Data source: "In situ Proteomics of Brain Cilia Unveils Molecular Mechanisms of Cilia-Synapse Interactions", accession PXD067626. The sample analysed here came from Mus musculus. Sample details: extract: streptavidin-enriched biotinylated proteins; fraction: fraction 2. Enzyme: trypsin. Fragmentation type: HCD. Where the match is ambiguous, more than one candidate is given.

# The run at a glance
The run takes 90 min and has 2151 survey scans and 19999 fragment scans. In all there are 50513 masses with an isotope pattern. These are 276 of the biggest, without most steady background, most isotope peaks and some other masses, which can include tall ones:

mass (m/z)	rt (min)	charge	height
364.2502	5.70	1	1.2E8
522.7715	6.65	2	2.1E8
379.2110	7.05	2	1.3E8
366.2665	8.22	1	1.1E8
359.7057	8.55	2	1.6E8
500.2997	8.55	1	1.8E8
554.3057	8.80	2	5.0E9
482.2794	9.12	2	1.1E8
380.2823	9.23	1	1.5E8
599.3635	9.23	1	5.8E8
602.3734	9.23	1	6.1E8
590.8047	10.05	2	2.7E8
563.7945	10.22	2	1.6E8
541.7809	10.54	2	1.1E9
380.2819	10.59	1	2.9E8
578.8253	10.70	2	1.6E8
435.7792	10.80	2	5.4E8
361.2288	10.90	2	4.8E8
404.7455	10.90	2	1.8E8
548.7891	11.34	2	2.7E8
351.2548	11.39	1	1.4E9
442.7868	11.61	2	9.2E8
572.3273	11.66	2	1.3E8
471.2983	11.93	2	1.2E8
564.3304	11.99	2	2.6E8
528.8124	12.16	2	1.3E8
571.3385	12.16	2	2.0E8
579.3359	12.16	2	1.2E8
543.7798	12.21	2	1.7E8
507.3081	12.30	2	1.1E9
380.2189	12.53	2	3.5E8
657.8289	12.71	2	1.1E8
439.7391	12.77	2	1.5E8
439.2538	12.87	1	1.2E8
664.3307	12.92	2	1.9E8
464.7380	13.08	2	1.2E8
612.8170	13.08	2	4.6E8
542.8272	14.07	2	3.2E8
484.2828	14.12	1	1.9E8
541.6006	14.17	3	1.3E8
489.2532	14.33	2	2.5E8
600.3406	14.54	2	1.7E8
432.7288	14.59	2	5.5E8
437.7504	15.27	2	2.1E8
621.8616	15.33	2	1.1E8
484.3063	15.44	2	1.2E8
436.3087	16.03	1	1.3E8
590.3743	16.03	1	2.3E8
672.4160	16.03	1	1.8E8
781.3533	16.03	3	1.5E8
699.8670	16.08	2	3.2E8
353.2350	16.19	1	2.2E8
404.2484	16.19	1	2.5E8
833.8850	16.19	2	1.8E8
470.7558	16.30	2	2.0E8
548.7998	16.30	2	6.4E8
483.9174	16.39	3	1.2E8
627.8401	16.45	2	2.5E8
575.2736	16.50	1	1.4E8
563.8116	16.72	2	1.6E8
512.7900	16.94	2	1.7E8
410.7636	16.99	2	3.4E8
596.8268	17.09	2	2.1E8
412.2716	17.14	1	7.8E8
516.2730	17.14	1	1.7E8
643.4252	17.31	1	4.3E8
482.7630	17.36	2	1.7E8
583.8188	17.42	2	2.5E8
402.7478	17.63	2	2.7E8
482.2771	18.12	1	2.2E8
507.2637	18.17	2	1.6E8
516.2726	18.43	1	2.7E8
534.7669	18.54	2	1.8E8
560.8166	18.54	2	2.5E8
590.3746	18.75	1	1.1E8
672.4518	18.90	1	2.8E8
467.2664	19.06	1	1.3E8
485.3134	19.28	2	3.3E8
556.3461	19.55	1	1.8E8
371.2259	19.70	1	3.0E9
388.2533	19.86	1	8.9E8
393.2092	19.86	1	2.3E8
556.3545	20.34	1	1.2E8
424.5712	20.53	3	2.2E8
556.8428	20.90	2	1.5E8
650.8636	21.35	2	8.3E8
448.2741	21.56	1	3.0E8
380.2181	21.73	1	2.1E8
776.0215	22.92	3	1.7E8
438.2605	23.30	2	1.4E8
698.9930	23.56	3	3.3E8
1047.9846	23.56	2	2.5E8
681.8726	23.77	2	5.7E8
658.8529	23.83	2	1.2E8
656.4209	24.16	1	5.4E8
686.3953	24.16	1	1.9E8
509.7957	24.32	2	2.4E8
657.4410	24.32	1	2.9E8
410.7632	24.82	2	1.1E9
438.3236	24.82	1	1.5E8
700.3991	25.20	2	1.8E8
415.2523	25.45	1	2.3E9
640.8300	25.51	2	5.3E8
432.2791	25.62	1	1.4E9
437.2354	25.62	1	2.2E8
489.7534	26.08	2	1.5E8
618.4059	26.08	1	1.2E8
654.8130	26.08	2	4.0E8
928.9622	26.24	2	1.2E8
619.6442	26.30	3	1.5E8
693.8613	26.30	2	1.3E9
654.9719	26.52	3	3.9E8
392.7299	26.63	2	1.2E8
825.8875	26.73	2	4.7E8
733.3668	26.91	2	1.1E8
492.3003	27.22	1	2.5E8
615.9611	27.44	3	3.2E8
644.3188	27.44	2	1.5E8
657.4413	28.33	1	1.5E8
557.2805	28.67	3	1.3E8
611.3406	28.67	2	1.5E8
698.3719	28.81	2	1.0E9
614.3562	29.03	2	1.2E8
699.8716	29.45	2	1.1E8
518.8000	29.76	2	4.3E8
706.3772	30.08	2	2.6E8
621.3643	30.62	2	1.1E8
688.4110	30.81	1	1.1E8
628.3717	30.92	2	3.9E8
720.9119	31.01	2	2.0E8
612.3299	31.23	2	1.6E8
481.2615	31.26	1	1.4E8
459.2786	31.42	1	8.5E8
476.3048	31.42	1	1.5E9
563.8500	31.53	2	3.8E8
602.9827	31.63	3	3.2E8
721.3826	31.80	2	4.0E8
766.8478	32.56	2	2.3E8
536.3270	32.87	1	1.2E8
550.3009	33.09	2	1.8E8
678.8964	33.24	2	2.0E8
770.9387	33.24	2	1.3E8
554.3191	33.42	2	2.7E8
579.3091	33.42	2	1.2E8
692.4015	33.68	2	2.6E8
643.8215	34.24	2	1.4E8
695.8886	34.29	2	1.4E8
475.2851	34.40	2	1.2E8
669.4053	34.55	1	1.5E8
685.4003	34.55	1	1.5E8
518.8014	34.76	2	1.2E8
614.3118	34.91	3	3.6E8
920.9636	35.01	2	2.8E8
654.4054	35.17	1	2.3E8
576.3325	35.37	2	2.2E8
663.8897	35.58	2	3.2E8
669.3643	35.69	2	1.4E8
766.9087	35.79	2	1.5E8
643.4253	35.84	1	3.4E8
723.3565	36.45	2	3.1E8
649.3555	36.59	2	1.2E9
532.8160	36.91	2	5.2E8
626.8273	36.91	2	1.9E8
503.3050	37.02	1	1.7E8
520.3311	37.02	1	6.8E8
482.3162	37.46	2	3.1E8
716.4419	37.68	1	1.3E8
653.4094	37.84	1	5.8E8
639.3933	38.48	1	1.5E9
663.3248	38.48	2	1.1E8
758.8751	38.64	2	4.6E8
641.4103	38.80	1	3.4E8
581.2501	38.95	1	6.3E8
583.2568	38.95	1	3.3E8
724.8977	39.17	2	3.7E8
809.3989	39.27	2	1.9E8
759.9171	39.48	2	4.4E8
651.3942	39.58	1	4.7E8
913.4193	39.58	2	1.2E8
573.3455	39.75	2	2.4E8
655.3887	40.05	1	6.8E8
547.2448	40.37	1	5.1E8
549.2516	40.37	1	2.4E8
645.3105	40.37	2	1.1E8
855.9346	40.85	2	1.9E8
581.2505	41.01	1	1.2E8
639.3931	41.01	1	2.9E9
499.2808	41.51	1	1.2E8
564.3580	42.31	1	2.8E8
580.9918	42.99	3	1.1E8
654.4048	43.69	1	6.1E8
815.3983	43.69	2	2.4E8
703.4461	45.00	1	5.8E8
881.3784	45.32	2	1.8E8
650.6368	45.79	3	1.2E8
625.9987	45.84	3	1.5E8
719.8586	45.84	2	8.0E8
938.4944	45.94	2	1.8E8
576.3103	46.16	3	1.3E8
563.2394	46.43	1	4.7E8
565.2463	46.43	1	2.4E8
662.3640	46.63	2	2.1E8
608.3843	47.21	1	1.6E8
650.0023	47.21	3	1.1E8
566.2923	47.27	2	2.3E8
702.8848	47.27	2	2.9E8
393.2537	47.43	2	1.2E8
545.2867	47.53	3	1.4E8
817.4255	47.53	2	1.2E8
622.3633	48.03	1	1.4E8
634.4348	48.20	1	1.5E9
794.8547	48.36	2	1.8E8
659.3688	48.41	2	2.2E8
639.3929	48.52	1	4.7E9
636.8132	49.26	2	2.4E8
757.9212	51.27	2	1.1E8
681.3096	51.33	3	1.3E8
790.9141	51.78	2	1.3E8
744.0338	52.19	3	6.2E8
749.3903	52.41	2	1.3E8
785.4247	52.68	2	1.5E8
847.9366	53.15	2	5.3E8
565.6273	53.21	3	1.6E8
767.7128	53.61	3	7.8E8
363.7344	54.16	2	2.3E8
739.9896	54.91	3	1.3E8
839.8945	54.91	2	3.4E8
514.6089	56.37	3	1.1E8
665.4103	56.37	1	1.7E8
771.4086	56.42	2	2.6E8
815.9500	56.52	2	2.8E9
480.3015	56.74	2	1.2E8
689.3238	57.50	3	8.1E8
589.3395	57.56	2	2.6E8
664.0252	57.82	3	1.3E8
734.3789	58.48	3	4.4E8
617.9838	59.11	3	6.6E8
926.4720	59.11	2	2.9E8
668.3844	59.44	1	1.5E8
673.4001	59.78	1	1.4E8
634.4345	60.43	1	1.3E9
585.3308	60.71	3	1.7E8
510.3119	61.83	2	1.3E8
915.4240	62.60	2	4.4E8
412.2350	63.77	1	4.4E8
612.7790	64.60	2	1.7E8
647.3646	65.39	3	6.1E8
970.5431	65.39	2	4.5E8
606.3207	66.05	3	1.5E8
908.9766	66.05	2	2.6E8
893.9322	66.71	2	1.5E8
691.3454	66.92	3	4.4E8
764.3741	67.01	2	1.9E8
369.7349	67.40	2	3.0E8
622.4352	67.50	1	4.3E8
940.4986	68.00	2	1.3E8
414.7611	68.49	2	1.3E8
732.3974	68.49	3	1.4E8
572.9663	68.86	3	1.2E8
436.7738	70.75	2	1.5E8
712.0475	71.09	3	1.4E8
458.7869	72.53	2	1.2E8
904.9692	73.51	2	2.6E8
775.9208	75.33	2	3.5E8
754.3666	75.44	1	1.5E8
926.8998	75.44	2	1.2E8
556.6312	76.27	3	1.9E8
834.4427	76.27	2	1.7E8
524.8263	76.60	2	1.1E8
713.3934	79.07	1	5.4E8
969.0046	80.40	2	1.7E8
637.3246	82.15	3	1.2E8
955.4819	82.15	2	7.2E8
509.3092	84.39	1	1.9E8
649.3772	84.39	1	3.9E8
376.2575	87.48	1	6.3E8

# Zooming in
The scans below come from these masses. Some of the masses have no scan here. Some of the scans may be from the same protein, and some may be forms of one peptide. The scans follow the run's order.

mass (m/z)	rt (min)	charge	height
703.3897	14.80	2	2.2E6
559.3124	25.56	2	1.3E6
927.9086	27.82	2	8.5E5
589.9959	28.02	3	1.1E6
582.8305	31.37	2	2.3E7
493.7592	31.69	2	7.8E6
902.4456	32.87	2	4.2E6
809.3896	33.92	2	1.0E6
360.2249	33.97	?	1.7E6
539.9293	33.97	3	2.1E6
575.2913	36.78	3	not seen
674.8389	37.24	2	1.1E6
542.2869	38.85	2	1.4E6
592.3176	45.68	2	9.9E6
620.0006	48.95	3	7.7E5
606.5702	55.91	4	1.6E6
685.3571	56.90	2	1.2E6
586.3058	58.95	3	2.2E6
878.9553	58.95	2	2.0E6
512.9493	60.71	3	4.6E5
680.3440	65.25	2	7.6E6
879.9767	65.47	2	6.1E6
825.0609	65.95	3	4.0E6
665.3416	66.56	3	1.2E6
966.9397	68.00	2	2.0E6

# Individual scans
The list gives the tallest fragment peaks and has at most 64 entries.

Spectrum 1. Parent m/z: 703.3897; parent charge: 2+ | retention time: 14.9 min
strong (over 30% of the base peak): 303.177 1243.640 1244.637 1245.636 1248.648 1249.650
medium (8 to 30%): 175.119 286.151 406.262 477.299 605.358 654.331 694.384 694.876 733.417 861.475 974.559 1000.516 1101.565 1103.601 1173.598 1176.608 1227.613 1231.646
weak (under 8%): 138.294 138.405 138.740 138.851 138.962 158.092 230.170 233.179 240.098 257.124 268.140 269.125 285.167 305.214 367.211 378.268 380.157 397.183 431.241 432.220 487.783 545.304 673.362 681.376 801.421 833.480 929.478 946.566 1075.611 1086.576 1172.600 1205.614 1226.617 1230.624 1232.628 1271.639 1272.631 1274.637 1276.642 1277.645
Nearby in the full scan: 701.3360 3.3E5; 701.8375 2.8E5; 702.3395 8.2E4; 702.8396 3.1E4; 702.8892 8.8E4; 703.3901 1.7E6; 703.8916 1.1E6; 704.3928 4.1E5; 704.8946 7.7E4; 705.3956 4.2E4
Possible sequences:
* [+304.2071]-TAQQQLEQR: 99%
Protein: Ermin (Ermn, Q5EBJ4)
Ion assignments:
158.092 y1-NH3
175.119 y1
285.167 y2-H2O
286.151 y2-NH3
303.177 y2
305.214 cleaved tag
378.268 a1
406.262 b1
432.220 y3
477.299 b2
545.304 y4
605.358 b3
673.362 y5
694.384 precursor-H2O++
694.876 precursor-NH3++
733.417 b4
801.421 y6
833.480 a5
861.475 b5
929.478 y7
946.566 a6
974.559 b6
1000.516 y8
1075.611 a7
1086.576 b7-NH3
1103.601 b7

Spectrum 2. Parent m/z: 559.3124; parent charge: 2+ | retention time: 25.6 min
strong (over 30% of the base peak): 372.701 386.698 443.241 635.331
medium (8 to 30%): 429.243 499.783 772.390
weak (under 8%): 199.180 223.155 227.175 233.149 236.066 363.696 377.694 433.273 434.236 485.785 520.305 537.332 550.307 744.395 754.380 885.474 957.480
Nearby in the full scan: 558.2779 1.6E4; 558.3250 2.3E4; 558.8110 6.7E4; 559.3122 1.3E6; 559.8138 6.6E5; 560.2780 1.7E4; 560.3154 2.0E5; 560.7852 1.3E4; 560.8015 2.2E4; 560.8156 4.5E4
Possible sequences:
* [+304.2071]-QSDHILT: 99%
Protein: Ras GTPase-activating-like protein IQGAP2 (Iqgap2, Q3UQ44)
Ion assignments:
199.180 int. IL-CO
227.175 int. IL
233.149 y2
377.694 b4-H2O++
386.698 b4++
433.273 b1
434.236 b5-H2O++
443.241 b5++
499.783 b6++
520.305 b2
550.307 precursor-H2O++
635.331 b3
744.395 a4
754.380 b4-H2O
772.390 b4
885.474 b5

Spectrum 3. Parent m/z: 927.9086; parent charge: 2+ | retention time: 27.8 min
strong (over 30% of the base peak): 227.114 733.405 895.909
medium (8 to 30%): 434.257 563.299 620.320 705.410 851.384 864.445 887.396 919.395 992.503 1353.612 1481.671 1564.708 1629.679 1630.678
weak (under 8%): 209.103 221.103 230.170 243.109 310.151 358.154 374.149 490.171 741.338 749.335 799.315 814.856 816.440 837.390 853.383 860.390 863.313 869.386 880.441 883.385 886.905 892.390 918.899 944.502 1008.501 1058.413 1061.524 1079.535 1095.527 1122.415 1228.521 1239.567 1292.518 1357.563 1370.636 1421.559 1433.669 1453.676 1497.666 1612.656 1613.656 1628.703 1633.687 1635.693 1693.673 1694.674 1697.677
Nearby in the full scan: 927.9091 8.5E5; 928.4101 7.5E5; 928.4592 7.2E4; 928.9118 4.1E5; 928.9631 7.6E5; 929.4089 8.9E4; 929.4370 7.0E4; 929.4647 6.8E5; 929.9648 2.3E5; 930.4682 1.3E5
Possible sequences:
* [+304.2071]-EEGLMQSC[+57.0215]NQM[+15.9949]HA: 99%
Protein: Glutamate decarboxylase 2 (Gad2, P48320)
Ion assignments:
209.103 y2-H2O
227.114 y2
243.109 int. NQ
310.151 y3-CH4SO
374.149 y3
434.257 b1
490.171 int. QSC[+57.0215]N
563.299 b2
620.320 b3
705.410 a4
733.405 b4
799.315 y7-CH4SO
863.313 y7
864.445 b5
883.385 b12++
895.909 precursor-CH4SO++
918.899 precursor-H2O++
919.395 precursor-NH3++
992.503 b6
1058.413 y9-CH4SO
1061.524 b7-H2O
1079.535 b7
1122.415 y9
1228.521 y11-CH4SO
1239.567 b8
1292.518 y11
1353.612 b9
1357.563 y12-CH4SO
1421.559 y12
1453.676 a10
1481.671 b10
1564.708 b11-CH4SO
1628.703 b11

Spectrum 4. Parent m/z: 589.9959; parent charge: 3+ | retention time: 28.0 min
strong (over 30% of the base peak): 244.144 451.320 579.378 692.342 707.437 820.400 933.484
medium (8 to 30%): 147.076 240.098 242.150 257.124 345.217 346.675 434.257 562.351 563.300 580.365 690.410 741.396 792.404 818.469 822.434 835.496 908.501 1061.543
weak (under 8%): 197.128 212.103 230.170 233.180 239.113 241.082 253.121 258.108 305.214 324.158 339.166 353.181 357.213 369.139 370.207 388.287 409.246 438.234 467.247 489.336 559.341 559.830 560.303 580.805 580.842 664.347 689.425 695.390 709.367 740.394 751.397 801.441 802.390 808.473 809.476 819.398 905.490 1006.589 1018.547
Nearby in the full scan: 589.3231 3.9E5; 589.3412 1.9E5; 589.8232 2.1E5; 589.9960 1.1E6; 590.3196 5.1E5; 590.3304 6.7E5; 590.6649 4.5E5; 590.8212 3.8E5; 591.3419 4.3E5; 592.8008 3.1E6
Possible sequences:
* [+304.2071]-EEEQLQQQK[+304.2071]: 99%
Protein: Ubiquitin carboxyl-terminal hydrolase 8 (Usp8, Q80U87)
Ion assignments:
240.098 int. EQ-H2O
242.150 int. QL
257.124 int. QQ
258.108 int. EQ
305.214 cleaved tag
370.207 int. QLQ
434.257 b1
451.320 y1
562.351 y2-NH3
563.300 b2
579.378 y2
664.347 a3
689.425 y3-H2O
690.410 y3-NH3
692.342 b3
707.437 y3
792.404 a4
802.390 b4-H2O
818.469 y4-NH3
820.400 b4
835.496 y4
905.490 a5
933.484 b5
1061.543 b6

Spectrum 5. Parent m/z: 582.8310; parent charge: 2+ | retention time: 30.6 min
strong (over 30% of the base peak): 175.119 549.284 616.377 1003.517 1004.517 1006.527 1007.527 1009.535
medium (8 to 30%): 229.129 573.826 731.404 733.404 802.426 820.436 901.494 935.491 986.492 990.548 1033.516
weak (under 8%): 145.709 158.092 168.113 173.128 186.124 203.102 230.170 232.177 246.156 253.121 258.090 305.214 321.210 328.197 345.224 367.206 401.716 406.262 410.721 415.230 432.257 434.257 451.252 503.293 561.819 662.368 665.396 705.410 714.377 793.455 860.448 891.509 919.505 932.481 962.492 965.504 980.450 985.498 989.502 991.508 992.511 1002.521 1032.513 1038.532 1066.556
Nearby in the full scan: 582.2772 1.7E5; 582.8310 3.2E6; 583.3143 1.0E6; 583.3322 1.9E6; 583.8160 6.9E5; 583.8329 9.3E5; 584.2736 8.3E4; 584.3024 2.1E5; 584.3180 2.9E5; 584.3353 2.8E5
Possible sequences:
* [+304.2071]-EDIASVAR: 99%
Protein: Dihydroorotate dehydrogenase (quinone), mitochondrial (Dhodh, O35435)
Ion assignments:
158.092 y1-NH3
175.119 y1
229.129 y2-NH3
246.156 y2
305.214 cleaved tag
328.197 y3-NH3
345.224 y3
406.262 a1
415.230 y4-NH3
432.257 y4
434.257 b1
503.293 y5
549.284 b2
573.826 precursor-H2O++
616.377 y6
662.368 b3
705.410 a4
714.377 y7-NH3
731.404 y7
733.404 b4
802.426 b5-H2O
820.436 b5
891.509 a6
901.494 b6-H2O
919.505 b6
990.548 b7

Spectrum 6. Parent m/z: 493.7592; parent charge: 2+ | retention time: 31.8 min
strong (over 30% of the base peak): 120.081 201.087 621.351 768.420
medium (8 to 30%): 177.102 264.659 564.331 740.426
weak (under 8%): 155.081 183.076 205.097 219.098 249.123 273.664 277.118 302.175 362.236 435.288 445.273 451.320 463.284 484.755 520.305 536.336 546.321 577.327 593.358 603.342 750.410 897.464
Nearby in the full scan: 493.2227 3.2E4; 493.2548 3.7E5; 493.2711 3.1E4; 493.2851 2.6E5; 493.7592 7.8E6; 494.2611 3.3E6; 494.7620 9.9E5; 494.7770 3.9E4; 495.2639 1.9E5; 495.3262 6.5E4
Possible sequences:
* [+304.2071]-GTTGFEA: 99%
Protein: Glutamate decarboxylase 2 (Gad2, P48320)
Ion assignments:
120.081 Imm-F
177.102 int. GF-CO
201.087 y2-H2O
205.097 int. GF
219.098 y2
249.123 int. FE-CO
277.118 int. FE
362.236 b1
435.288 a2
445.273 b2-H2O
463.284 b2
484.755 precursor-H2O++
536.336 a3
546.321 b3-H2O
564.331 b3
593.358 a4
603.342 b4-H2O
621.351 b4
740.426 a5
750.410 b5-H2O
768.420 b5
897.464 b6

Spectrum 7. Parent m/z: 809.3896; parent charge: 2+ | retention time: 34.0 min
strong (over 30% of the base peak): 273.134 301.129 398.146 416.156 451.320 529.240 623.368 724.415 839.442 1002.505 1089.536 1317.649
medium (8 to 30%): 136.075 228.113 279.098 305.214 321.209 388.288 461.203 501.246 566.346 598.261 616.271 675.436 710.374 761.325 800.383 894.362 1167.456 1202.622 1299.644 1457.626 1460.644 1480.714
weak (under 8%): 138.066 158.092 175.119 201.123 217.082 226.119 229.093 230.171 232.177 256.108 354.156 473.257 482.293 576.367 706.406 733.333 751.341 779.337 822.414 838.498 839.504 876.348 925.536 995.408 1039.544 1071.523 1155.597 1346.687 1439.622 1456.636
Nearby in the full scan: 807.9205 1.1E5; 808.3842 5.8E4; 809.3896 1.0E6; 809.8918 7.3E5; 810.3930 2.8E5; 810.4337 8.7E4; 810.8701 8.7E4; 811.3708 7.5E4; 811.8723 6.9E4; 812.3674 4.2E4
Possible sequences:
* HYDLSYDTGDK[+304.2071]: 99%
Protein: Glutamate decarboxylase 2 (Gad2, P48320)
Ion assignments:
136.075 Imm-Y
201.123 int. LS
217.082 int. DT
273.134 a2
279.098 int. YD
301.129 b2
305.214 cleaved tag
398.146 b3-H2O
416.156 b3
451.320 y1
501.246 a4
529.240 b4
566.346 y2
598.261 b5-H2O
616.271 b5
623.368 y3
706.406 y4-H2O
724.415 y4
751.341 a6
761.325 b6-H2O
779.337 b6
800.383 precursor-H2O++
822.414 y5-NH3
839.442 y5
876.348 b7-H2O
894.362 b7
995.408 b8
1002.505 y6
1071.523 y7-H2O
1089.536 y7
1167.456 b10
1202.622 y8
1299.644 y9-H2O
1317.649 y9
1480.714 y10

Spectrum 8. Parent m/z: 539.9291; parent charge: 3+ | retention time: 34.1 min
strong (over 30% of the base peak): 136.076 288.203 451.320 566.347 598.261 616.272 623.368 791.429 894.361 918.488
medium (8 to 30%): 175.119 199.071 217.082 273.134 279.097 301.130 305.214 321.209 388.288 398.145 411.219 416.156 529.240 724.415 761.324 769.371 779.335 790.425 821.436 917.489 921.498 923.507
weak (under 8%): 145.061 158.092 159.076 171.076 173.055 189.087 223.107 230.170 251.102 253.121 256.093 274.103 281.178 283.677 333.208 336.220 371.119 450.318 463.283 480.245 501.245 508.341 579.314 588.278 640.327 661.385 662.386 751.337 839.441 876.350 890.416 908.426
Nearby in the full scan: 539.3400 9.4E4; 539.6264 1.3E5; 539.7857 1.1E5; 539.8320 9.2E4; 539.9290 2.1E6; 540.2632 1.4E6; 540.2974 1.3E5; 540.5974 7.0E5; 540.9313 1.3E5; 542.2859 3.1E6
Same neutral mass as scan 7, in a different charge state and at about the same time. Shared peaks include scan 7's b5, b6, b7, y1, y2, y3, y4 and y5.
Possible sequences:
* HYDLSYDTGDK[+304.2071]: 99%
Protein: Glutamate decarboxylase 2 (Gad2, P48320)
Ion assignments:
136.076 Imm-Y
145.061 int. GD-CO
159.076 int. TG
173.055 int. GD
189.087 int. DT-CO
199.071 int. DT-H2O
217.082 int. DT
223.107 int. SY-CO
251.102 int. SY
256.093 int. DTG-H2O
273.134 a2
274.103 int. DTG
279.097 int. YD
283.677 y2++
301.130 b2
305.214 cleaved tag
398.145 b3-H2O
411.219 y5-H2O++
416.156 b3
451.320 y1
501.245 a4
529.240 b4
566.347 y2
588.278 a5
598.261 b5-H2O
616.272 b5
623.368 y3
724.415 y4
751.337 a6
761.324 b6-H2O
779.335 b6
821.436 y5-H2O
839.441 y5
876.350 b7-H2O
894.361 b7

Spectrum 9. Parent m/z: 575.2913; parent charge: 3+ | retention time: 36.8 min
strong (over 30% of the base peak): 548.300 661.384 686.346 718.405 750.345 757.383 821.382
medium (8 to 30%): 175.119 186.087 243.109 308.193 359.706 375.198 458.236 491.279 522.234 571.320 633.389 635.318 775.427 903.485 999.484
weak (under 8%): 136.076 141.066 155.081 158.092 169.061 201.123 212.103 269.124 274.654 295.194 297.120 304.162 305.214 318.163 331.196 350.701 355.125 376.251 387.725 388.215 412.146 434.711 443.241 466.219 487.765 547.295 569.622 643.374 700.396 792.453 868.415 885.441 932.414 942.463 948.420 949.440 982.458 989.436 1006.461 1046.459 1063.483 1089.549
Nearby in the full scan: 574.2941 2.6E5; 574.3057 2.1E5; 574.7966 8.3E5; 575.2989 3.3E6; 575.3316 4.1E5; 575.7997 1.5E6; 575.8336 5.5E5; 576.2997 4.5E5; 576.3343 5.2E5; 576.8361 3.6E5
Possible sequences:
* [+304.2071]-ADGLGGQADLM[+15.9949]AER: 99%
Protein: Synaptic vesicle glycoprotein 2B (Sv2b, Q8BG39)
Ion assignments:
158.092 y1-NH3
175.119 y1
186.087 int. GQ
243.109 int. GGQ
304.162 y2
305.214 cleaved tag
318.163 y5++
375.198 y3
376.251 b1
458.236 y4-CH4SO
466.219 y8-H2O++
491.279 b2
522.234 y4
548.300 b3
571.320 y5-CH4SO
633.389 a4
635.318 y5
643.374 b4-H2O
661.384 b4
686.346 y6-CH4SO
700.396 b5-H2O
718.405 b5
750.345 y6
757.383 y7-CH4SO
775.427 b6
821.382 y7
885.441 y8-CH4SO
903.485 b7
932.414 y8-NH3
942.463 y9-CH4SO
949.440 y8
989.436 y9-NH3
999.484 y10-CH4SO
1006.461 y9
1046.459 y10-NH3
1063.483 y10
1089.549 b9

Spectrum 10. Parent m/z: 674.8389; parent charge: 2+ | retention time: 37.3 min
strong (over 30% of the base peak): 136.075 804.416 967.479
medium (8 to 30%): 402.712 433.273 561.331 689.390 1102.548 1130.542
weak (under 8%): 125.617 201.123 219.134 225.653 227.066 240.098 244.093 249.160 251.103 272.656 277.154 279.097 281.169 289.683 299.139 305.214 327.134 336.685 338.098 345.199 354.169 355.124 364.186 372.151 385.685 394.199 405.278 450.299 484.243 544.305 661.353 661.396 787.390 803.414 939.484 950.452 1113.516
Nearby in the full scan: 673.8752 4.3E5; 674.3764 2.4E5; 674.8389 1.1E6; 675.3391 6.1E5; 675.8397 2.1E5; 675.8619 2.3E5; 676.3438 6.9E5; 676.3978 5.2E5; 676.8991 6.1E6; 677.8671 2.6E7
Possible sequences:
* [+304.2071]-QQQDYYLS: 99%
Protein: Ubiquitin carboxyl-terminal hydrolase 8 (Usp8, Q80U87)
Ion assignments:
136.075 Imm-Y
201.123 y2-H2O
219.134 y2
244.093 int. QD
249.160 int. YL-CO
251.103 int. DY-CO
277.154 int. YL
279.097 int. DY
299.139 int. YY-CO
305.214 cleaved tag
327.134 int. YY
364.186 y3-H2O
372.151 int. QQD
405.278 a1
433.273 b1
544.305 b2-NH3
561.331 b2
661.396 a3
689.390 b3
787.390 b4-NH3
804.416 b4
939.484 a5
950.452 b5-NH3
967.479 b5
1102.548 a6
1113.516 b6-NH3
1130.542 b6

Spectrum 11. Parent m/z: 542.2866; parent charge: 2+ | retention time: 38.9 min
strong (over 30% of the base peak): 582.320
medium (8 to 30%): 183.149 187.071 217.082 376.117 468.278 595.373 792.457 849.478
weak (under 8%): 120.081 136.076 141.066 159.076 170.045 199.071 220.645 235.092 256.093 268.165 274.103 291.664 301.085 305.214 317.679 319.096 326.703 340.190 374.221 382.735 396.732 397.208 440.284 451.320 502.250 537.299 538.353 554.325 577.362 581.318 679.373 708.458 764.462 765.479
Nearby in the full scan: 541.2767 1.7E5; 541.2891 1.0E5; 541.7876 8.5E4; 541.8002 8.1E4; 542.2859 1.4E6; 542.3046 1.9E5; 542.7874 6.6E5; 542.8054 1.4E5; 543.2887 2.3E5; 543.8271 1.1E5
Possible sequences:
* [+304.2071]-YNPIGES: 98%
Protein: AMP deaminase 2 (Ampd2, Q9DBT5)
Ion assignments:
136.076 Imm-Y
159.076 int. GE-CO
187.071 int. GE
217.082 y2-H2O
235.092 y2
268.165 int. PIG
274.103 y3-H2O
305.214 cleaved tag
397.208 int. PIGE
440.284 a1
468.278 b1
502.250 y5
554.325 a2
582.320 b2
679.373 b3
764.462 a4
792.457 b4
849.478 b5

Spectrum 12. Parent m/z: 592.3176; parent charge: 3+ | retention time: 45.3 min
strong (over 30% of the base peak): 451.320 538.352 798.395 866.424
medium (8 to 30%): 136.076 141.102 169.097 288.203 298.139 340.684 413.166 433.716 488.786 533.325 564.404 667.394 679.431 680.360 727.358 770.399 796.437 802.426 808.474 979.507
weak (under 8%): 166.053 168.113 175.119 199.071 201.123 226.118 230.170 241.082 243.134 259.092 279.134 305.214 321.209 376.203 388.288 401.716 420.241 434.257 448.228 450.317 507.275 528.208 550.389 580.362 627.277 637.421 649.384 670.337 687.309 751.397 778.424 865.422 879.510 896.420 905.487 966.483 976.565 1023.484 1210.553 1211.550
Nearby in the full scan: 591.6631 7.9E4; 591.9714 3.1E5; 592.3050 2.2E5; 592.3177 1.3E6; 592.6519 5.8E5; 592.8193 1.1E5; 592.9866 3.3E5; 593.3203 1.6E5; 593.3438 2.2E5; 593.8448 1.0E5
Possible sequences:
* [+304.2071]-EVM[+15.9949]ADLEESK[+304.2071]: 99%
Protein: AMP deaminase 2 (Ampd2, Q9DBT5)
Ion assignments:
305.214 cleaved tag
434.257 b1
451.320 y1
533.325 b2
538.352 y2
649.384 y3-H2O
667.394 y3
680.360 b3
751.397 b4
778.424 y4-H2O
796.437 y4
802.426 b5-CH4SO
866.424 b5
979.507 b6

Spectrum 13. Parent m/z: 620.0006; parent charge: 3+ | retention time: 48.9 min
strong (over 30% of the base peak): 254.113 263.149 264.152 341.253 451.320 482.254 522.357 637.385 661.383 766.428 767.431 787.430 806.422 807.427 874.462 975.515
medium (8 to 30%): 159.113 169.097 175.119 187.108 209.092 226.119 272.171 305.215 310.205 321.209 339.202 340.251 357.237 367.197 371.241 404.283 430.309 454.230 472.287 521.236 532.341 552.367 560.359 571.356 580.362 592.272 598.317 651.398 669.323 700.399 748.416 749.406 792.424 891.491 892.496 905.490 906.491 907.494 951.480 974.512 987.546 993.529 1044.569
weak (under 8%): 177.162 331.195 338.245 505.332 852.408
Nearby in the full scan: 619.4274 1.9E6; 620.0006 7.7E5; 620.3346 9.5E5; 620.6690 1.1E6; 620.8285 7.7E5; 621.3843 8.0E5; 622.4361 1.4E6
Possible sequences:
* [+304.2071]-VQEMVDSNEAK[+304.2071]: 99%
Protein: GTPase-activating protein and VPS9 domain-containing protein 1 (Gapvd1, Q6PAR5)
Ion assignments:
305.215 cleaved tag
404.283 b1
451.320 y1
505.332 y2-NH3
522.357 y2
532.341 b2
651.398 y3
661.383 b3
748.416 y4-NH3
792.424 b4
874.462 b5-NH3
891.491 b5

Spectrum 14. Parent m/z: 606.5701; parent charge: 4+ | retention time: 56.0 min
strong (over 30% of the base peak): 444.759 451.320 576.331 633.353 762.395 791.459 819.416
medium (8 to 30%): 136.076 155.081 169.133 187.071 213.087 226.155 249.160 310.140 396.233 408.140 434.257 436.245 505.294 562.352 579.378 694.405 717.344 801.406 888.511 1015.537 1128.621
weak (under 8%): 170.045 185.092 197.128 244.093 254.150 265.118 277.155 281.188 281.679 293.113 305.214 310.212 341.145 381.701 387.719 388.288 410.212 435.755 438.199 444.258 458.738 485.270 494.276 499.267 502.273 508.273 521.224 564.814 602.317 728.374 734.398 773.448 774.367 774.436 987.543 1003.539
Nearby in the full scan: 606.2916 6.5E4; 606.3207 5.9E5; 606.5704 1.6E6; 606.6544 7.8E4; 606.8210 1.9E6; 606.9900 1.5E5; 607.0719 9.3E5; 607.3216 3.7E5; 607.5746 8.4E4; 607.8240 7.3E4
Possible sequences:
* [+304.2071]-EAAGEGPVLYEDPPDQK[+304.2071]: 99%
Protein: DNA repair nuclease/redox regulator APEX1 (Apex1, P28352)
Ion assignments:
136.076 Imm-Y
155.081 int. GP
169.133 int. PV-CO
185.092 int. DP-CO
187.071 int. GE
197.128 int. PV
213.087 int. DP
244.093 int. DQ
249.160 int. LY-CO
254.150 int. GPV
265.118 int. YE-CO
277.155 int. LY
281.679 y2-NH3++
293.113 int. YE
305.214 cleaved tag
310.140 int. DPP
310.212 int. PVL
341.145 int. PDQ
387.719 y4-NH3++
396.233 y4++
408.140 int. YED
434.257 b1
435.755 y5-H2O++
436.245 y5-NH3++
438.199 int. PPDQ
444.759 y5++
451.320 y1
502.273 y6++
505.294 b2
521.224 int. LYED
562.352 y2-NH3
576.331 b3
579.378 y2
602.317 precursor-NH3++++
633.353 b4
694.405 y3
717.344 int. PVLYED
734.398 a5
762.395 b5
773.448 y4-H2O
774.436 y4-NH3
791.459 y4
801.406 b6-H2O
819.416 b6
888.511 y5
987.543 a8
1003.539 y6
1015.537 b8
1128.621 b9

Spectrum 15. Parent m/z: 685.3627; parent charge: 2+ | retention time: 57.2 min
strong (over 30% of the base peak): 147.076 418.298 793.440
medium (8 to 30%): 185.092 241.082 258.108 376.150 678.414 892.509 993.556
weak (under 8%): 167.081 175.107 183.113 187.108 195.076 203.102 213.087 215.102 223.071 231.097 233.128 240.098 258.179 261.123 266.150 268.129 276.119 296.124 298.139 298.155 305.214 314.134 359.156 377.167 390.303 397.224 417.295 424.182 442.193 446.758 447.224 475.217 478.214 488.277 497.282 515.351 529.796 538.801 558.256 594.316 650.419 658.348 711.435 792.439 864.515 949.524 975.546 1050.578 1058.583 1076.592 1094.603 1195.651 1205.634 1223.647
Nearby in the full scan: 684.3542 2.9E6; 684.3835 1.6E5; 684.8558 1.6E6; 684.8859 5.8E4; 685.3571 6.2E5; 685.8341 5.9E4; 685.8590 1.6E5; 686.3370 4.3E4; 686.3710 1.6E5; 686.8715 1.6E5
Possible sequences:
* [+304.2071]-LPYDVTTEQ: 99%
Protein: Ras GTPase-activating-like protein IQGAP2 (Iqgap2, Q3UQ44)
Ion assignments:
147.076 y1
175.107 int. TT-CO
185.092 int. TT-H2O
187.108 int. DV-CO
203.102 int. TT
213.087 int. TE-H2O
215.102 int. DV
231.097 int. TE
233.128 int. PY-CO
258.108 y2-H2O
261.123 int. PY
276.119 y2
305.214 cleaved tag
359.156 y3-H2O
376.150 int. PYD
377.167 y3
390.303 a1
418.298 b1
475.217 int. PYDV
478.214 y4
515.351 b2
650.419 a3
678.414 b3
793.440 b4
864.515 a5
892.509 b5
975.546 b6-H2O
993.556 b6
1076.592 b7-H2O
1094.603 b7
1195.651 a8
1205.634 b8-H2O
1223.647 b8

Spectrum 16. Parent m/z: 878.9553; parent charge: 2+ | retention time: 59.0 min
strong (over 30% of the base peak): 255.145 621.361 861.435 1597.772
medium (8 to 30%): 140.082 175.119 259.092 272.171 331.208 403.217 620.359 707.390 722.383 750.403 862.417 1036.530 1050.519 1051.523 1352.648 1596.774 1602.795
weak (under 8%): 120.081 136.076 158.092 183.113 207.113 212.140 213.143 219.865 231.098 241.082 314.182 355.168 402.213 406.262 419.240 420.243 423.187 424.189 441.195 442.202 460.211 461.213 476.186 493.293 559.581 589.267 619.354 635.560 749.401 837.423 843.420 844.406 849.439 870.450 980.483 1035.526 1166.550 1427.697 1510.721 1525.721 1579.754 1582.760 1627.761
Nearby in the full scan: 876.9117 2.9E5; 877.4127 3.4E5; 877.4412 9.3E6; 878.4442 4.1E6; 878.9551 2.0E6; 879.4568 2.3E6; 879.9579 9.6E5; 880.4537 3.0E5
Possible sequences:
* [+304.2071]-TSVDAAADYVEGVR: 99%
Protein: Dihydroorotate dehydrogenase (quinone), mitochondrial (Dhodh, O35435)
Ion assignments:
136.076 Imm-Y
158.092 y1-NH3
175.119 y1
314.182 y3-NH3
331.208 y3
406.262 b1
493.293 b2
707.390 b4
722.383 y6
1035.526 b8
1050.519 y10

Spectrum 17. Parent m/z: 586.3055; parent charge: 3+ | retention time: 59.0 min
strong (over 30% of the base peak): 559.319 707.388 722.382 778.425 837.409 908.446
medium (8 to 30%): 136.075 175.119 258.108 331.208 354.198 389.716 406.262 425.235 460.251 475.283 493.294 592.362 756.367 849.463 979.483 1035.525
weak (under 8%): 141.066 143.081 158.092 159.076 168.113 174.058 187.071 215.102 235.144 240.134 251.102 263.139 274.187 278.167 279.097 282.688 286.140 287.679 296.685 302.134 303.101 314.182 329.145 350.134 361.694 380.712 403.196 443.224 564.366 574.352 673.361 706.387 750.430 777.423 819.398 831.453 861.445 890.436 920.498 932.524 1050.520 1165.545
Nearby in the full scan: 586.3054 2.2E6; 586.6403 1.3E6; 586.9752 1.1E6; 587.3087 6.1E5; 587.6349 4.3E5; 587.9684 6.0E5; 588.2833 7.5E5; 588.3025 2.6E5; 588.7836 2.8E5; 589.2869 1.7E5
The same neutral mass as scan 16, in a different charge state and at about the same time. Recurring here: that scan's b1, b2, b4, b8, y1, y3, y6 and y10.
Possible sequences:
* [+304.2071]-TSVDAAADYVEGVR: 99%
Protein: Dihydroorotate dehydrogenase (quinone), mitochondrial (Dhodh, O35435)
Ion assignments:
136.075 Imm-Y
143.081 int. AA
158.092 y1-NH3
159.076 int. DA-CO
175.119 y1
187.071 int. DA
215.102 int. VD
235.144 int. YV-CO
251.102 int. DY-CO
258.108 int. DAA
263.139 int. YV
274.187 y2
279.097 int. DY
286.140 int. VDA
302.134 int. SVD
314.182 y3-NH3
329.145 int. DAAA
331.208 y3
350.134 int. ADY
361.694 y6++
406.262 b1
443.224 y4-NH3
460.251 y4
475.283 b2-H2O
493.294 b2
559.319 y5
564.366 a3
574.352 b3-H2O
592.362 b3
707.388 b4
722.382 y6
750.430 a5
778.425 b5
819.398 y7-H2O
831.453 b6-H2O
837.409 y7
849.463 b6
890.436 y8-H2O
908.446 y8
920.498 b7
979.483 y9
1035.525 b8
1050.520 y10
1165.545 y11

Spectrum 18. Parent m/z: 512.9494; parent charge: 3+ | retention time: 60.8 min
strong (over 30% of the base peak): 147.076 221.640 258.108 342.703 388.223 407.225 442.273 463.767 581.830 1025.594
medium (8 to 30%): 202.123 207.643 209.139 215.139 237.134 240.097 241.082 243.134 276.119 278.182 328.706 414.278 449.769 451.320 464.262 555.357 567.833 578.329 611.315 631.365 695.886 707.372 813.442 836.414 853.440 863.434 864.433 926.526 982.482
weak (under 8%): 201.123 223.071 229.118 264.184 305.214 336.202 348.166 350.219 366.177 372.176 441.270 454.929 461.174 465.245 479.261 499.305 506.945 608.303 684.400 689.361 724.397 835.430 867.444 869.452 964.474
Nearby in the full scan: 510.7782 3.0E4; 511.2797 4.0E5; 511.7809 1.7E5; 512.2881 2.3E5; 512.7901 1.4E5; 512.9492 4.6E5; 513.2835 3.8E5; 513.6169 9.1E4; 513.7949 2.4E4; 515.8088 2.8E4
Possible sequences:
* [+304.2071]-HLEEIVHVEQ: 99%
Protein: AMP deaminase 2 (Ampd2, Q9DBT5)
Ion assignments:
147.076 y1
201.123 int. VE-CO
209.139 int. VH-CO
215.139 int. LE-CO
221.640 b1++
229.118 int. VE
237.134 int. VH
243.134 int. LE
258.108 y2-H2O
276.119 y2
278.182 b2++
305.214 cleaved tag
336.202 int. VHV
342.703 b3++
348.166 int. HVE-H2O
350.219 int. IVH
366.177 int. HVE
372.176 int. LEE
407.225 b4++
414.278 a1
442.273 b1
463.767 b5++
465.245 int. VHVE
479.261 int. EIVH
506.945 precursor-H2O+++
555.357 b2
581.830 b7++
611.315 y5
631.365 b8++
684.400 b3
695.886 b9++
707.372 y6-NH3
724.397 y6
813.442 b4
835.430 y7-H2O
836.414 y7-NH3
853.440 y7
926.526 b5
964.474 y8-H2O
982.482 y8
1025.594 b6

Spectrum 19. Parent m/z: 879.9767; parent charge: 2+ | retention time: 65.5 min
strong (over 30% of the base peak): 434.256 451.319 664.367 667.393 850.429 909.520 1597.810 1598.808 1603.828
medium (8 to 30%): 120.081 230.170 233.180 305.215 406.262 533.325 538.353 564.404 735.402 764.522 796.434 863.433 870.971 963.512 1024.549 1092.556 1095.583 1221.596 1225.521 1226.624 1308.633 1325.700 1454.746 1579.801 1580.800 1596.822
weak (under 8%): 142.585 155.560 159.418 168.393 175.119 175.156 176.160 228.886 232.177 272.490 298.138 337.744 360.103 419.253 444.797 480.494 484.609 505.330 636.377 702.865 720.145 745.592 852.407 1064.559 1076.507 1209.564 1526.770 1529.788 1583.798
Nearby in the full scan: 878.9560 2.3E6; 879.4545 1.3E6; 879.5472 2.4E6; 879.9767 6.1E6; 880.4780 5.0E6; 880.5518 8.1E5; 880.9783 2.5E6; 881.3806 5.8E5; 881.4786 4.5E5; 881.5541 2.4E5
Compared with scan 12, the neutral mass is about 15.99 Da lighter. The peaks in common include scan 12's b1, b2, y1, y2, y3 and y4. Shifted by that mass: scan 12's b3 to 664.367, b4 to 735.402, b5 to 850.429, b6 to 963.512.
Possible sequences:
* [+304.2071]-EVMADLEESK[+304.2071]: 99%
Protein: AMP deaminase 2 (Ampd2, Q9DBT5)
Ion assignments:
305.215 cleaved tag
406.262 a1
434.256 b1
451.319 y1
505.330 a2
533.325 b2
538.353 y2
664.367 b3
667.393 y3
735.402 b4
796.434 y4
850.429 b5
870.971 precursor-H2O++
909.520 y5
963.512 b6
1024.549 y6
1064.559 a7
1092.556 b7
1095.583 y7
1221.596 b8
1226.624 y8
1308.633 b9
1325.700 y9

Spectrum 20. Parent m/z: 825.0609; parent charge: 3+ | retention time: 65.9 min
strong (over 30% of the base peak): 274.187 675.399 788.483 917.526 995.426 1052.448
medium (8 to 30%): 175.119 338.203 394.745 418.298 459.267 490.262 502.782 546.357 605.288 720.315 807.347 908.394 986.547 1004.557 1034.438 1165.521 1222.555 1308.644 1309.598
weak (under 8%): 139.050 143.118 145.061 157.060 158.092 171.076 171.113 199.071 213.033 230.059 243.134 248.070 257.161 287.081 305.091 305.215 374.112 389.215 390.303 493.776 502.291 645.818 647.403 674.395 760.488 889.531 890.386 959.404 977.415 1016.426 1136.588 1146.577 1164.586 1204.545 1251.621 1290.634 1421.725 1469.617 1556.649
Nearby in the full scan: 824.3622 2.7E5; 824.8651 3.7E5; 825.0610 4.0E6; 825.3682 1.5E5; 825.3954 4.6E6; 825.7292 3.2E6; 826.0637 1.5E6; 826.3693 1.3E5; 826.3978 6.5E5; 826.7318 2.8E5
Possible sequences:
* [+304.2071]-LQELESC[+57.0215]SGLGSTSDDTDVR: 99%
Protein: GTPase-activating protein and VPS9 domain-containing protein 1 (Gapvd1, Q6PAR5)
Ion assignments:
143.118 int. GL-CO
145.061 int. SG
158.092 y1-NH3
171.113 int. GL
175.119 y1
230.059 int. SC[+57.0215]-H2O
243.134 int. EL
248.070 int. SC[+57.0215]
257.161 y2-NH3
274.187 y2
287.081 int. C[+57.0215]SG-H2O
305.091 int. C[+57.0215]SG
305.215 cleaved tag
389.215 y3
390.303 a1
418.298 b1
490.262 y4
546.357 b2
605.288 y5
647.403 a3
675.399 b3
720.315 y6
760.488 a4
788.483 b4
807.347 y7
889.531 a5
890.386 y8-H2O
908.394 y8
917.526 b5
977.415 y9-H2O
986.547 b6-H2O
995.426 y9
1004.557 b6
1034.438 y10-H2O
1052.448 y10
1136.588 a7
1146.577 b7-H2O
1164.586 b7
1204.545 y12-H2O
1222.555 y12
1251.621 b8
1290.634 b9-H2O
1308.644 b9
1421.725 b10
1469.617 y14
1556.649 y15

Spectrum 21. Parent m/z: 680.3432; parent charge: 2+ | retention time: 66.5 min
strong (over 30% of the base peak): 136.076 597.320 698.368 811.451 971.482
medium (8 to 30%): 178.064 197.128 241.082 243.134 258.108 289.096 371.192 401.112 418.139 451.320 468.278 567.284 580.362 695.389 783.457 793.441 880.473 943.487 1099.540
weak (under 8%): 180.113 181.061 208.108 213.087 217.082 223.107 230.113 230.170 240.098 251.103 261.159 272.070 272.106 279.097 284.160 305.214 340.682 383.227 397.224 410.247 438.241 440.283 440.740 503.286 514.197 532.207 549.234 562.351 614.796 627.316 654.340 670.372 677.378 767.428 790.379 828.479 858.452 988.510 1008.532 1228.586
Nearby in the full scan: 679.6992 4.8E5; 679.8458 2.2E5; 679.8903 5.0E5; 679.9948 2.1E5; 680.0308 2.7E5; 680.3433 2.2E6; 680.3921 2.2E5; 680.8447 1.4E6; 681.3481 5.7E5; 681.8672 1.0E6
Possible sequences:
* [+304.2071]-YETLC[+57.0215]QEL: 99%
Protein: AMP deaminase 2 (Ampd2, Q9DBT5)
Ion assignments:
136.076 Imm-Y
230.113 int. QE-CO
240.098 int. QE-H2O
243.134 y2-H2O
258.108 int. QE
289.096 int. C[+57.0215]Q
305.214 cleaved tag
371.192 y3-H2O
418.139 int. C[+57.0215]QE
440.283 a1
468.278 b1
532.207 y4-NH3
549.234 y4
597.320 b2
670.372 a3
698.368 b3
783.457 a4
793.441 b4-H2O
811.451 b4
943.487 a5
971.482 b5
1099.540 b6
1228.586 b7

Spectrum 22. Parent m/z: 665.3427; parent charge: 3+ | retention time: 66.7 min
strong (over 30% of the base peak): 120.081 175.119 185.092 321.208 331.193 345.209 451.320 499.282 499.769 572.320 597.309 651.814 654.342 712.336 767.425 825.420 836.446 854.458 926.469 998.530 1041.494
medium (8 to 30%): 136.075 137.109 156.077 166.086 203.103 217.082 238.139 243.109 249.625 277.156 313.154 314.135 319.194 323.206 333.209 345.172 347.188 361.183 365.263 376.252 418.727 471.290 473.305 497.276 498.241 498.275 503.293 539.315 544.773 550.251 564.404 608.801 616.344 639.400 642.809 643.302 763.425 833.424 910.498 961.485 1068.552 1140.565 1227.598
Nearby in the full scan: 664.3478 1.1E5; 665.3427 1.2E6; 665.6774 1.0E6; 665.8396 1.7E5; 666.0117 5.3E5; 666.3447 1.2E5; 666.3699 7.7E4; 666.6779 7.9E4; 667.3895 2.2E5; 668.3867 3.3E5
Possible sequences:
* [+304.2071]-AYDLSVDTLDVHADR: 99%
Protein: AMP deaminase 2 (Ampd2, Q9DBT5)
Ion assignments:
136.075 Imm-Y
175.119 y1
249.625 y4++
361.183 y3
376.252 b1
498.241 y4
539.315 b2
597.309 y5
654.342 b3
712.336 y6
767.425 b4
825.420 y7
836.446 b5-H2O
854.458 b5
926.469 y8
1041.494 y9
1068.552 b7
1140.565 y10
1227.598 y11

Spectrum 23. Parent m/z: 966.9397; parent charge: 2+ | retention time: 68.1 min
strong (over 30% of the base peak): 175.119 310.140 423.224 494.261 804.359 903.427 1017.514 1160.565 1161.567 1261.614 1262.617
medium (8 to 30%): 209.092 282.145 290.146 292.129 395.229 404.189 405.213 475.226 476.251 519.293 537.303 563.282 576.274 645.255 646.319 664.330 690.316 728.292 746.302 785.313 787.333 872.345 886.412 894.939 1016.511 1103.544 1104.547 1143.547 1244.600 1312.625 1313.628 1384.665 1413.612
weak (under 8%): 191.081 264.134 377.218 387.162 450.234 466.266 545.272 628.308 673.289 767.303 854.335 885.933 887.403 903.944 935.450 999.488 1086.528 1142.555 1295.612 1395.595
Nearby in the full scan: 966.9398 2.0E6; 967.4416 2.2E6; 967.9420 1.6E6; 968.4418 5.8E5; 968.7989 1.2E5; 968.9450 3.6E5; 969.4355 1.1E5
Possible sequences: no peptide assigned

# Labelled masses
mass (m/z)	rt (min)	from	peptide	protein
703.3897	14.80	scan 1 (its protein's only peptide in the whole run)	[+304.2071]-TAQQQLEQR	Ermn (rests on one peptide)
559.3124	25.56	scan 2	[+304.2071]-QSDHILT	Iqgap2
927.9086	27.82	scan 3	[+304.2071]-EEGLMQSC[+57.0215]NQM[+15.9949]HA	Gad2
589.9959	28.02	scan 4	[+304.2071]-EEEQLQQQK[+304.2071]	Usp8
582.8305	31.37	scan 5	[+304.2071]-EDIASVAR	Dhodh
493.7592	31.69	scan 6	[+304.2071]-GTTGFEA	Gad2
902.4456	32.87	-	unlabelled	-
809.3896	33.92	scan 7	HYDLSYDTGDK[+304.2071]	Gad2
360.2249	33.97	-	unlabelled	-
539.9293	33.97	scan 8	HYDLSYDTGDK[+304.2071]	Gad2
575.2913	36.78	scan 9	[+304.2071]-ADGLGGQADLM[+15.9949]AER	Sv2b
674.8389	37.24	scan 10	[+304.2071]-QQQDYYLS	Usp8
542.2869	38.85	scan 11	[+304.2071]-YNPIGES	Ampd2
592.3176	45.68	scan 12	[+304.2071]-EVM[+15.9949]ADLEESK[+304.2071]	Ampd2
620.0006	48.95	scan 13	[+304.2071]-VQEMVDSNEAK[+304.2071]	Gapvd1
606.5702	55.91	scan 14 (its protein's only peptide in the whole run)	[+304.2071]-EAAGEGPVLYEDPPDQK[+304.2071]	Apex1 (rests on one peptide)
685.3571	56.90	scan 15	[+304.2071]-LPYDVTTEQ	Iqgap2
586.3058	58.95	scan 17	[+304.2071]-TSVDAAADYVEGVR	Dhodh
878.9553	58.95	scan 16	[+304.2071]-TSVDAAADYVEGVR	Dhodh
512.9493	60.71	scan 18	[+304.2071]-HLEEIVHVEQ	Ampd2
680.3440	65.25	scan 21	[+304.2071]-YETLC[+57.0215]QEL	Ampd2
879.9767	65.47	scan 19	[+304.2071]-EVMADLEESK[+304.2071]	Ampd2
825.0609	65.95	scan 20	[+304.2071]-LQELESC[+57.0215]SGLGSTSDDTDVR	Gapvd1
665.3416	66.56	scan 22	[+304.2071]-AYDLSVDTLDVHADR	Ampd2
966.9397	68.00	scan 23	unlabelled	-

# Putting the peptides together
- Scans 2 and 15: 2 peptides of Ras GTPase-activating-like protein IQGAP2 (Iqgap2, Q3UQ44). These scans cover residues 553-559 and 1025-1033 of its 1575 residues.
- Scans 3, 6, 7 and 8: 3 peptides of Glutamate decarboxylase 2 (Gad2, P48320). These scans cover residues 411-423, 432-442 and 463-469 of its 585 residues.
- Scans 4 and 10: 2 peptides of Ubiquitin carboxyl-terminal hydrolase 8 (Usp8, Q80U87). These scans cover residues 81-88 and 129-137 of its 1080 residues.
- Scans 5, 16 and 17: 2 peptides of Dihydroorotate dehydrogenase (quinone), mitochondrial (Dhodh, O35435). These scans cover residues 186-199 and 265-272 of its 395 residues.
- Scans 11, 12, 18, 19, 21 and 22: 5 peptides of AMP deaminase 2 (Ampd2, Q9DBT5). These scans cover residues 387-396, 413-427, 440-446, 470-479 and 790-797 of its 824 residues.
- Scans 13 and 20: 2 peptides of GTPase-activating protein and VPS9 domain-containing protein 1 (Gapvd1, Q6PAR5). These scans cover residues 247-257 and 735-754 of its 1458 residues.